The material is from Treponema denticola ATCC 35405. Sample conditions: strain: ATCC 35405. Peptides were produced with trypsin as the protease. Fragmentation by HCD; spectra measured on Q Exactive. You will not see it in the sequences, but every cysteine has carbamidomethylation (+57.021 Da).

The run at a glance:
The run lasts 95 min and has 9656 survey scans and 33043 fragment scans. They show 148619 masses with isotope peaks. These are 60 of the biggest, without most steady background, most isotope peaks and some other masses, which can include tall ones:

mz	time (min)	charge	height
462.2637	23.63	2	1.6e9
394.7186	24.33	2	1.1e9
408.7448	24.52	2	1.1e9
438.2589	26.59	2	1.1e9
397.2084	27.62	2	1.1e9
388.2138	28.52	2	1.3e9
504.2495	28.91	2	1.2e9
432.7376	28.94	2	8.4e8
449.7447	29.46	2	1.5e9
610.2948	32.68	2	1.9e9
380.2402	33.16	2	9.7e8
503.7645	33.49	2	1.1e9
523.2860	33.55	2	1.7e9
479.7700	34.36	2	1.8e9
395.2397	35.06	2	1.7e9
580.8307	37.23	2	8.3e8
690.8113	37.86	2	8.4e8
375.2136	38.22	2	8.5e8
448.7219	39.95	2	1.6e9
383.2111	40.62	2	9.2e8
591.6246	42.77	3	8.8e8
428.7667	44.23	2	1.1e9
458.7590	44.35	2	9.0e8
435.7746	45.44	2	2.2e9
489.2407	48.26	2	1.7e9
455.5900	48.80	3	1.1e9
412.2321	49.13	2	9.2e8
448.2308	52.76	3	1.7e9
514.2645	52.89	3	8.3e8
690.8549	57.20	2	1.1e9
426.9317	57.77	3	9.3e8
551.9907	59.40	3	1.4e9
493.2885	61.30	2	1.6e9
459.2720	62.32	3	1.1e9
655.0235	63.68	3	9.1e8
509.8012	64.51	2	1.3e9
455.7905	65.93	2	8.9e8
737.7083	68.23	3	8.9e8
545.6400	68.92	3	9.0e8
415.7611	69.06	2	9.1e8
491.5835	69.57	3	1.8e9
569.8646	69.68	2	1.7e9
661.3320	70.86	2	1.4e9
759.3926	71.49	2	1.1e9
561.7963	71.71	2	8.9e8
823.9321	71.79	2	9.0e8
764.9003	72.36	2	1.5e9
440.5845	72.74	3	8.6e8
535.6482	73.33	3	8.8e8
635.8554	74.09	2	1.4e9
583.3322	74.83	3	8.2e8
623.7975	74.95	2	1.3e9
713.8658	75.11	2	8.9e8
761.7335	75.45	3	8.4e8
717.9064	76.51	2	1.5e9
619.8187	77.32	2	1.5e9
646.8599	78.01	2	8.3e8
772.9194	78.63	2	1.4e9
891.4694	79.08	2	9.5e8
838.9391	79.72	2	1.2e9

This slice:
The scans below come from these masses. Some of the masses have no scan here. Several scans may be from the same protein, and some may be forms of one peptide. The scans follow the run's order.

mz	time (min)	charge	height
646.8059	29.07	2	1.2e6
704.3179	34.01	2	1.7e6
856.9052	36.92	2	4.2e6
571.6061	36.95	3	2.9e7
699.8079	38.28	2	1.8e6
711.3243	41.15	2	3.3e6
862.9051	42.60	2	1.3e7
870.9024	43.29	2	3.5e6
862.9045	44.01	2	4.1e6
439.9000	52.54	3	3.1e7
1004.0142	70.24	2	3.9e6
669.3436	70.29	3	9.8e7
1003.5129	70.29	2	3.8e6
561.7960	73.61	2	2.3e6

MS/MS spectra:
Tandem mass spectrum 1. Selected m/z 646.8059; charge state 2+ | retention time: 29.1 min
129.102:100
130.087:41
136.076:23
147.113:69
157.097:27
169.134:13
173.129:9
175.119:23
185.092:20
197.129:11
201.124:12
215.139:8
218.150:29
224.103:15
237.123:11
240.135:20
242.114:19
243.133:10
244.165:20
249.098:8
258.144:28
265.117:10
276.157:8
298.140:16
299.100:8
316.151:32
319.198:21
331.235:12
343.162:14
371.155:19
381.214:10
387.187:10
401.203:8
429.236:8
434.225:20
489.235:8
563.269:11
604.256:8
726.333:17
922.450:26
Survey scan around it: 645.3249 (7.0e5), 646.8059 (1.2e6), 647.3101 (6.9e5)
Top candidate: PSGEPVYEDTAK
Est. probability: 0.99
Peak annotations:
m/z 147.11: y1+ +K
m/z 218.15: y2+ +A
m/z 319.20: y3+ +T
m/z 434.23: y4+ +D
m/z 563.27: y5+ +E
m/z 726.33: y6+ +Y
m/z 922.45: y8+ +PV
m/z 185.09: b2+ +PS
m/z 242.11: b3+ +G
m/z 371.16: b4+ +E
m/z 129.10: y1-H2O+
m/z 130.09: y1-NH3+
m/z 201.12: y2-NH3+
m/z 224.10: b3-H2O+
m/z 157.10: a2+
m/z 343.16: a4+
m/z 169.13: PV-CO internal
m/z 197.13: PV internal
m/z 489.24: EPVY internal
m/z 136.08: immonium Y

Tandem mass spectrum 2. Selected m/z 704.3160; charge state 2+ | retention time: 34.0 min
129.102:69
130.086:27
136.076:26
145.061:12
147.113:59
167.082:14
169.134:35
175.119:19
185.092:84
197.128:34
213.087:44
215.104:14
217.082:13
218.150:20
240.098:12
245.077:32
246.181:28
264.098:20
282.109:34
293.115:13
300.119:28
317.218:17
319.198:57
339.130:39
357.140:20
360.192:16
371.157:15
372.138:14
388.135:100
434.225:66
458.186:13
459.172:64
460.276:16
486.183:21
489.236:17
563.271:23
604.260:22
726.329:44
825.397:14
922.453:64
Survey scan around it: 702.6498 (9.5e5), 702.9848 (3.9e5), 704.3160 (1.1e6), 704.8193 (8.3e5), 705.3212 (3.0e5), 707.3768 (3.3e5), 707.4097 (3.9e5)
Compared with scan 1, this peptide measures about 115.02 Da heavier. Recurring here: that scan's y1+, y2+, y3+, y4+, y5+, y6+ and y8+. Moved by the same mass: that scan's b2+ to 300.12 (b3+ here), b3+ to 357.14 (b4+ here), b4+ to 486.18 (b5+ here).
Top candidate: DPSGEPVYEDTAK
Est. probability: 0.99
Peak annotations:
m/z 147.11: y1+ +K
m/z 218.15: y2+ +A
m/z 319.20: y3+ +T
m/z 434.23: y4+ +D
m/z 563.27: y5+ +E
m/z 726.33: y6+ +Y
m/z 825.40: y7+ +V
m/z 922.45: y8+ +P
m/z 213.09: b2+ +DP
m/z 300.12: b3+ +S
m/z 357.14: b4+ +G
m/z 486.18: b5+ +E
m/z 129.10: y1-H2O+
m/z 130.09: y1-NH3+
m/z 282.11: b3-H2O+
m/z 339.13: b4-H2O+
m/z 185.09: a2+
m/z 458.19: a5+
m/z 145.06: SG internal
m/z 169.13: PV-CO internal
m/z 197.13: PV internal
m/z 217.08: DT internal
m/z 245.08: ED internal
m/z 293.12: YE internal
m/z 360.19: PVY internal
m/z 371.16: PSGE internal
m/z 489.24: EPVY internal
m/z 604.26: PVYED internal
m/z 136.08: immonium Y

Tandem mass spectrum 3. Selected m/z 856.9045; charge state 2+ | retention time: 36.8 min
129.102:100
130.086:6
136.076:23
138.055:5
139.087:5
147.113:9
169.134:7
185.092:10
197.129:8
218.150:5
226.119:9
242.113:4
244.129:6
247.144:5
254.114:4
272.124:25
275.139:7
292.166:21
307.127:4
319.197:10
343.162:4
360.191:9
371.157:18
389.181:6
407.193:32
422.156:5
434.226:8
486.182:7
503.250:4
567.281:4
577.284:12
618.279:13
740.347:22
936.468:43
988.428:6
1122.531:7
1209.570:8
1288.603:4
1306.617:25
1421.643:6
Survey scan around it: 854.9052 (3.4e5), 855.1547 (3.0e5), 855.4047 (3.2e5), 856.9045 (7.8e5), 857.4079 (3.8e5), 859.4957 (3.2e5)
Against scan 2, the neutral mass is about 305.18 Da heavier. Recurring here: scan 2's y1+, y2+, y3+ and y4+.
Top candidate: YKDPSGEPVYE[+14.0157]DTAK
Est. probability: 0.90
Peak annotations:
m/z 147.11: y1+ +K
m/z 218.15: y2+ +A
m/z 319.20: y3+ +T
m/z 434.23: y4+ +D
m/z 577.28: y5+ +E[+14.0157]
m/z 740.35: y6+ +Y
m/z 936.47: y8+ +PV
m/z 1122.53: y10+ +GE
m/z 1209.57: y11+ +S
m/z 1306.62: y12+ +P
m/z 1421.64: y13+ +D
m/z 292.17: b2+ +YK
m/z 407.19: b3+ +D
m/z 129.10: y1-H2O+
m/z 130.09: y1-NH3+
m/z 1288.60: y12-H2O+
m/z 275.14: b2-NH3+
m/z 169.13: PV-CO internal
m/z 185.09: PS internal
m/z 197.13: PV internal
m/z 242.11: PSG internal
m/z 244.13: KD internal
m/z 307.13: YE[+14.0157] internal
m/z 360.19: PVY internal
m/z 371.16: PSGE internal
m/z 422.16: YE[+14.0157]D internal
m/z 503.25: PVYE[+14.0157] internal
m/z 567.28: PSGEPV internal
m/z 618.28: PVYE[+14.0157]D internal
m/z 136.08: immonium Y

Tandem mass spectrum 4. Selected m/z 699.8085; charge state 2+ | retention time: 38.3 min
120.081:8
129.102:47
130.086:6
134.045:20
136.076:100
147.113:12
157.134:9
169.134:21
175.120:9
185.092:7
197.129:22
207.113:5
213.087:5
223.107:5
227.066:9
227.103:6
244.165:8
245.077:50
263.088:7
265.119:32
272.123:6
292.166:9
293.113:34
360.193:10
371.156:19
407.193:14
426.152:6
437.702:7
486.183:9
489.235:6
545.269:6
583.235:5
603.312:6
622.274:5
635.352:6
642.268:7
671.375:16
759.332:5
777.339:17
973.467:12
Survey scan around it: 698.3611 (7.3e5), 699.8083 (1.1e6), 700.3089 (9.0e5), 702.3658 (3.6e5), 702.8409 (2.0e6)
Relative to scan 3, the neutral mass is about 314.19 Da lighter. Recurring here: that scan's b2+ and b3+. Moved by the same mass: scan 3's y5+ to 263.09 (y2+ here), y6+ to 426.15 (y3+ here), y8+ to 622.27 (y5+ here).
Top candidate: YKDPSGEPVYED
Est. probability: 0.99
Peak annotations:
m/z 134.05: y1+ +D
m/z 263.09: y2+ +E
m/z 426.15: y3+ +Y
m/z 622.27: y5+ +PV
m/z 292.17: b2+ +YK
m/z 407.19: b3+ +D
m/z 777.34: b7+
m/z 437.70: b8++ +P
m/z 973.47: b9+ +V
m/z 245.08: y2-H2O+
m/z 759.33: b7-H2O+
m/z 169.13: PV-CO internal
m/z 185.09: PS internal
m/z 197.13: PV internal
m/z 213.09: DP internal
m/z 227.10: EP internal
m/z 265.12: YE-CO internal
m/z 293.11: YE internal
m/z 360.19: PVY internal
m/z 371.16: PSGE internal
m/z 489.24: EPVY internal
m/z 136.08: immonium Y

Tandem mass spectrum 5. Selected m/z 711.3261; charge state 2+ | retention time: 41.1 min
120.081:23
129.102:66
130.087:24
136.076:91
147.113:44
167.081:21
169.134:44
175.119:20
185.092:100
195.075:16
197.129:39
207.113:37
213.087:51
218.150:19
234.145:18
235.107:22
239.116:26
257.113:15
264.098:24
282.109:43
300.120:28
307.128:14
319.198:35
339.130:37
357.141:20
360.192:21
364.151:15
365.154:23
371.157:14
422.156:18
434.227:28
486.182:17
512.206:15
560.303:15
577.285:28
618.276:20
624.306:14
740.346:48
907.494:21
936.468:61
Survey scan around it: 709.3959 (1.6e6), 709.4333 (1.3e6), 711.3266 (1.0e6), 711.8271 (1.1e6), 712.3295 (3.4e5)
Relative to scan 2, the neutral mass is about 14.02 Da heavier. Shared peaks include that scan's b2+, b3+, b4+, b5+, y1+, y2+, y3+ and y4+. Moved by the same mass: scan 2's y5+ to 577.29, y6+ to 740.35, y8+ to 936.47.
Top candidate: DPSGEPVYE[+14.0157]DTAK
Est. probability: 0.90
Peak annotations:
m/z 147.11: y1+ +K
m/z 218.15: y2+ +A
m/z 319.20: y3+ +T
m/z 434.23: y4+ +D
m/z 577.29: y5+ +E[+14.0157]
m/z 740.35: y6+ +Y
m/z 936.47: y8+ +PV
m/z 213.09: b2+ +DP
m/z 300.12: b3+ +S
m/z 357.14: b4+ +G
m/z 486.18: b5+ +E
m/z 129.10: y1-H2O+
m/z 130.09: y1-NH3+
m/z 195.08: b2-H2O+
m/z 282.11: b3-H2O+
m/z 339.13: b4-H2O+
m/z 185.09: a2+
m/z 169.13: PV-CO internal
m/z 197.13: PV internal
m/z 307.13: YE[+14.0157] internal
m/z 360.19: PVY internal
m/z 371.16: PSGE internal
m/z 422.16: YE[+14.0157]D internal
m/z 618.28: PVYE[+14.0157]D internal
m/z 136.08: immonium Y

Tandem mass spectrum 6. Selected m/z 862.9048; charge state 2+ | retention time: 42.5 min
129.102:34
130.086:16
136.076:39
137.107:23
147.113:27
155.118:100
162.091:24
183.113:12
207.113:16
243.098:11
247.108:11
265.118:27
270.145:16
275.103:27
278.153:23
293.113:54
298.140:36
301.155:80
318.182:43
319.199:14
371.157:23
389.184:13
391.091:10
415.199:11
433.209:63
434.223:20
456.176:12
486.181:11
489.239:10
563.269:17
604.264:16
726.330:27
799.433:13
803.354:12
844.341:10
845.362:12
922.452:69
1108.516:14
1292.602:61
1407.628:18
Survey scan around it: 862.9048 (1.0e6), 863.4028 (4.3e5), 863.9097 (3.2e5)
Against scan 3, this peptide measures about 12.00 Da heavier. The peaks in common include scan 3's y1+, y3+ and y4+.
Top candidate: [+26.0157]-YKDPSGEPVYEDTAK
Est. probability: 0.75
Alternatives: something unlisted (confidence 0.25)
Peak annotations:
m/z 147.11: y1+ +K
m/z 319.20: y3+ +TA
m/z 434.22: y4+ +D
m/z 563.27: y5+ +E
m/z 726.33: y6+ +Y
m/z 922.45: y8+ +PV
m/z 1108.52: y10+ +GE
m/z 1292.60: y12+ +PS
m/z 1407.63: y13+ +D
m/z 318.18: b2+ +[+26.0157]-YK
m/z 433.21: b3+ +D
m/z 803.35: b7+
m/z 129.10: y1-H2O+
m/z 130.09: y1-NH3+
m/z 301.16: b2-NH3+
m/z 415.20: b3-H2O+
m/z 162.09: a1+
m/z 265.12: YE-CO internal
m/z 275.10: YE-H2O internal
m/z 293.11: YE internal
m/z 371.16: PSGE internal
m/z 604.26: PVYED internal
m/z 136.08: immonium Y

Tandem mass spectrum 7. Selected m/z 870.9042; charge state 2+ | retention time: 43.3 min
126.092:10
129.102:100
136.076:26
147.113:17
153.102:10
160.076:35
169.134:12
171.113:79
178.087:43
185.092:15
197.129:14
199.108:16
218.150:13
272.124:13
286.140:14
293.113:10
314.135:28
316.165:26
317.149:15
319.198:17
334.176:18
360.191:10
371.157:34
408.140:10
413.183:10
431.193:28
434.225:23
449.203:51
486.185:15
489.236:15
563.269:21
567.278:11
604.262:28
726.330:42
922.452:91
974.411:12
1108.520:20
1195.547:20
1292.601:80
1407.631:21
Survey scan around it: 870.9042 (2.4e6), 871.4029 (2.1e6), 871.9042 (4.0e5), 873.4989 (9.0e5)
Relative to scan 3, this peptide measures about 28.00 Da heavier. Recurring here: that scan's y1+, y2+, y3+ and y4+.
Top candidate: [+42.0106]-YKDPSGEPVYEDTAK
Est. probability: 0.85
Alternatives: something unlisted (confidence 0.15)
Peak annotations:
m/z 147.11: y1+ +K
m/z 218.15: y2+ +A
m/z 319.20: y3+ +T
m/z 434.23: y4+ +D
m/z 563.27: y5+ +E
m/z 726.33: y6+ +Y
m/z 922.45: y8+ +PV
m/z 1108.52: y10+ +GE
m/z 1195.55: y11+ +S
m/z 1292.60: y12+ +P
m/z 1407.63: y13+ +D
m/z 334.18: b2+ +[+42.0106]-YK
m/z 449.20: b3+ +D
m/z 129.10: y1-H2O+
m/z 316.17: b2-H2O+
m/z 317.15: b2-NH3+
m/z 431.19: b3-H2O+
m/z 178.09: a1+
m/z 169.13: PV-CO internal
m/z 185.09: PS internal
m/z 197.13: PV internal
m/z 293.11: YE internal
m/z 360.19: PVY internal
m/z 371.16: PSGE internal
m/z 408.14: YED internal
m/z 489.24: EPVY internal
m/z 567.28: PSGEPV internal
m/z 604.26: PVYED internal
m/z 136.08: immonium Y

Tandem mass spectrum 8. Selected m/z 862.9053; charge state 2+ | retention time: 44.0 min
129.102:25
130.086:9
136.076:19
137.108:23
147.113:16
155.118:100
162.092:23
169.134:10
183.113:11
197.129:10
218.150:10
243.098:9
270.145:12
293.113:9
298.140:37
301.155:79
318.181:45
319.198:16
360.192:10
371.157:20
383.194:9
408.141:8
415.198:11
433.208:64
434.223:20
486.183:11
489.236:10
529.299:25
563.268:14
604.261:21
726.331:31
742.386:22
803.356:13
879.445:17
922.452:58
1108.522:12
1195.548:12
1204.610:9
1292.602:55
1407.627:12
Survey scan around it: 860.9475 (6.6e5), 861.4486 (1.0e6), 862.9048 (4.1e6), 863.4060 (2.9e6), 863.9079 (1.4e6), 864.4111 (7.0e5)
Against scan 3, the neutral mass is about 12.00 Da heavier. Shared peaks include that scan's y1+, y2+, y3+ and y4+.
Top candidate: [+26.0157]-YKDPSGEPVYEDTAK
Est. probability: 0.85
Alternatives: something unlisted (confidence 0.15)
Peak annotations:
m/z 147.11: y1+ +K
m/z 218.15: y2+ +A
m/z 319.20: y3+ +T
m/z 434.22: y4+ +D
m/z 563.27: y5+ +E
m/z 726.33: y6+ +Y
m/z 922.45: y8+ +PV
m/z 1108.52: y10+ +GE
m/z 1195.55: y11+ +S
m/z 1292.60: y12+ +P
m/z 1407.63: y13+ +D
m/z 318.18: b2+ +[+26.0157]-YK
m/z 433.21: b3+ +D
m/z 803.36: b7+
m/z 129.10: y1-H2O+
m/z 130.09: y1-NH3+
m/z 301.16: b2-NH3+
m/z 415.20: b3-H2O+
m/z 162.09: a1+
m/z 169.13: PV-CO internal
m/z 197.13: PV internal
m/z 293.11: YE internal
m/z 360.19: PVY internal
m/z 371.16: PSGE internal
m/z 383.19: GEPV internal
m/z 408.14: YED internal
m/z 489.24: EPVY internal
m/z 604.26: PVYED internal
m/z 136.08: immonium Y

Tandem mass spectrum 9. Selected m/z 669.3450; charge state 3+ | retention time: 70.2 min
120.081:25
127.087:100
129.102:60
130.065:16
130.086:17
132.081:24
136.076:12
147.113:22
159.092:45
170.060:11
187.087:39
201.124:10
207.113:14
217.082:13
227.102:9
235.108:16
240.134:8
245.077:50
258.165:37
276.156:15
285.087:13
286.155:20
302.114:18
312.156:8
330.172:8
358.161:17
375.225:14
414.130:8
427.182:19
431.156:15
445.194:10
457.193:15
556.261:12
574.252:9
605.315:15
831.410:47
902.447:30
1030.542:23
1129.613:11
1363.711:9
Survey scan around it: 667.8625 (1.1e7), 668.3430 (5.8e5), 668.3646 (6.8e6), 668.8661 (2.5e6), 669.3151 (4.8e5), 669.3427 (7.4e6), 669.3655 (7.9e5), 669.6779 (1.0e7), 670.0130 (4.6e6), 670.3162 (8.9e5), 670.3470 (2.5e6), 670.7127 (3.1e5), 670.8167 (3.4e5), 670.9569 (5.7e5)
Top candidate: VWDEISFVKAPETEVEK
Est. probability: 0.98
Peak annotations:
m/z 147.11: y1+ +K
m/z 276.16: y2+ +E
m/z 375.23: y3+ +V
m/z 605.32: y5+ +TE
m/z 831.41: y7+ +PE
m/z 902.45: y8+ +A
m/z 1030.54: y9+ +K
m/z 1129.61: y10+ +V
m/z 1363.71: y12+ +SF
m/z 286.16: b2+ +VW
m/z 129.10: y1-H2O+
m/z 130.09: y1-NH3+
m/z 358.16: DEI internal
m/z 431.16: WDE internal
m/z 445.19: DEIS internal
m/z 457.19: PETE internal
m/z 556.26: PETEV internal
m/z 120.08: immonium F
m/z 159.09: immonium W

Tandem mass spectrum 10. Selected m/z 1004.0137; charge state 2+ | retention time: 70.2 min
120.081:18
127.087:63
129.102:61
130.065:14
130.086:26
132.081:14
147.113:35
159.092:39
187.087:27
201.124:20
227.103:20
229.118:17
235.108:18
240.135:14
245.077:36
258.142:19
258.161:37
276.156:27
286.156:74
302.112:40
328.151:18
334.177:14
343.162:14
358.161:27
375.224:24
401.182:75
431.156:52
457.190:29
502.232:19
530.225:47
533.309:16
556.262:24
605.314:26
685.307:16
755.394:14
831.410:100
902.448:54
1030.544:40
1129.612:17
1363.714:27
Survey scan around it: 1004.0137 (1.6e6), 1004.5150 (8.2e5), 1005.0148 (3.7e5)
Top candidate: VWDEISFVKAPETEVEK isolated at M+1
Est. probability: 0.99
Peak annotations:
m/z 147.11: y1+ +K
m/z 276.16: y2+ +E
m/z 375.22: y3+ +V
m/z 605.31: y5+ +TE
m/z 831.41: y7+ +PE
m/z 902.45: y8+ +A
m/z 1030.54: y9+ +K
m/z 1129.61: y10+ +V
m/z 1363.71: y12+ +SF
m/z 286.16: b2+ +VW
m/z 401.18: b3+ +D
m/z 530.23: b4+ +E
m/z 129.10: y1-H2O+
m/z 130.09: y1-NH3+
m/z 258.14: y2-H2O+
m/z 258.16: a2+
m/z 502.23: a4+
m/z 201.12: IS internal
m/z 227.10: PE internal
m/z 229.12: EV internal
m/z 235.11: SF internal
m/z 245.08: DE internal
m/z 302.11: WD internal
m/z 328.15: PET internal
m/z 334.18: SFV internal
m/z 358.16: DEI internal
m/z 431.16: WDE internal
m/z 457.19: PETE internal
m/z 556.26: PETEV internal
m/z 685.31: PETEVE internal
m/z 120.08: immonium F
m/z 159.09: immonium W

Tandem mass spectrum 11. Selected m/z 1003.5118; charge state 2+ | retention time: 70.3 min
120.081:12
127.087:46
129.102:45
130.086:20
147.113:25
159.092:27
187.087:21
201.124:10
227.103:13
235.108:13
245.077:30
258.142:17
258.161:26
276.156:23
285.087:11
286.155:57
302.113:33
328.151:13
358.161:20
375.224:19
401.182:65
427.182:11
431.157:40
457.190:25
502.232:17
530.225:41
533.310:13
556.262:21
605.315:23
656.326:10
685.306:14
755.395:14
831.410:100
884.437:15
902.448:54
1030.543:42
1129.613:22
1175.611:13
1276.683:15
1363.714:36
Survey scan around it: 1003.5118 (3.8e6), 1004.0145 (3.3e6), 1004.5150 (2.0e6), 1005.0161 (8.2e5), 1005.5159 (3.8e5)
The same neutral mass as scan 9, in a different charge state and at about the same time. The peaks in common include that scan's y2+, y3+, y5+, y7+, y8+, y9+, y10+ and y12+.
Top candidate: VWDEISFVKAPETEVEK
Est. probability: 0.99
Peak annotations:
m/z 147.11: y1+ +K
m/z 276.16: y2+ +E
m/z 375.22: y3+ +V
m/z 605.32: y5+ +TE
m/z 831.41: y7+ +PE
m/z 902.45: y8+ +A
m/z 1030.54: y9+ +K
m/z 1129.61: y10+ +V
m/z 1276.68: y11+ +F
m/z 1363.71: y12+ +S
m/z 286.16: b2+ +VW
m/z 401.18: b3+ +D
m/z 530.23: b4+ +E
m/z 1175.61: b10+
m/z 129.10: y1-H2O+
m/z 130.09: y1-NH3+
m/z 258.14: y2-H2O+
m/z 884.44: y8-H2O+
m/z 258.16: a2+
m/z 502.23: a4+
m/z 201.12: IS internal
m/z 227.10: PE internal
m/z 235.11: SF internal
m/z 245.08: DE internal
m/z 302.11: WD internal
m/z 328.15: PET internal
m/z 358.16: DEI internal
m/z 431.16: WDE internal
m/z 457.19: PETE internal
m/z 556.26: PETEV internal
m/z 685.31: PETEVE internal
m/z 120.08: immonium F
m/z 159.09: immonium W

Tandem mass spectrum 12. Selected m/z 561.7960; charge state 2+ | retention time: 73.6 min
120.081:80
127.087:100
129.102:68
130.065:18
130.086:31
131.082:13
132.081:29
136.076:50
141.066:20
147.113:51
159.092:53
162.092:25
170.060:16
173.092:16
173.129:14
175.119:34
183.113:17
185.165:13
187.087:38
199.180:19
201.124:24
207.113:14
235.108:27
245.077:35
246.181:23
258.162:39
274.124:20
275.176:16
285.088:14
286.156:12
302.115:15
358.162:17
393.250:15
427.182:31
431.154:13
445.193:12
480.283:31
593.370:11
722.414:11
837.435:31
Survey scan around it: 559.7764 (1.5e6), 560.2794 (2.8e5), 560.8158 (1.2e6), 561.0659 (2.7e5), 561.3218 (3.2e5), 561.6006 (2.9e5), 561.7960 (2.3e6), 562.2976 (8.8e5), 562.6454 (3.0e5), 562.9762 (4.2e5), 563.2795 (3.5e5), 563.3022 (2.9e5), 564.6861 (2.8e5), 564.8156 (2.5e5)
Compared with scan 11, this peptide measures about 883.43 Da lighter. Recurring here: that scan's b2+ and y1+. Moved by the same mass: scan 11's y10+ to 246.18 (y2+ here), y11+ to 393.25 (y3+ here), y12+ to 480.28 (y4+ here).
Top candidate: VWDEISFVK
Est. probability: 0.98
Peak annotations:
m/z 147.11: y1+ +K
m/z 246.18: y2+ +V
m/z 393.25: y3+ +F
m/z 480.28: y4+ +S
m/z 593.37: y5+ +I
m/z 722.41: y6+ +E
m/z 837.44: y7+ +D
m/z 286.16: b2+ +VW
m/z 129.10: y1-H2O+
m/z 130.09: y1-NH3+
m/z 258.16: a2+
m/z 358.16: DEI internal
m/z 431.15: WDE internal
m/z 445.19: DEIS internal
m/z 120.08: immonium F
m/z 159.09: immonium W

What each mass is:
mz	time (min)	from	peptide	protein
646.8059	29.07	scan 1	PSGEPVYEDTAK	cfpA
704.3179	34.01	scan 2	DPSGEPVYEDTAK	cfpA
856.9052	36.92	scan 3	YKDPSGEPVYE[+14.0157]DTAK	cfpA
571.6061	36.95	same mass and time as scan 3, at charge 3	YKDPSGEPVYE[+14.0157]DTAK	cfpA
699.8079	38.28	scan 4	YKDPSGEPVYED	cfpA
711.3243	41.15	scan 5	DPSGEPVYE[+14.0157]DTAK	cfpA
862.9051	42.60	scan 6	[+26.0157]-YKDPSGEPVYEDTAK (uncertain)	cfpA, if the peptide is right
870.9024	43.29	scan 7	[+42.0106]-YKDPSGEPVYEDTAK	cfpA
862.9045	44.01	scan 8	[+26.0157]-YKDPSGEPVYEDTAK	cfpA
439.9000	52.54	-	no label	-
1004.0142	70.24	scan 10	VWDEISFVKAPETEVEK isolated at M+1	cfpA
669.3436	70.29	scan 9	VWDEISFVKAPETEVEK	cfpA
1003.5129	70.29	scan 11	VWDEISFVKAPETEVEK	cfpA
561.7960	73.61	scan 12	VWDEISFVK	cfpA

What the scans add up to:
- Scans 1, 2, 3, 4, 5, 7, 8, 9, 10, 11 and 12: 6 peptides of Cytoplasmic filament protein A (cfpA, Q73PF7). These scans cover residues 454-485 of its 682 residues. Scan 6 may belong here too.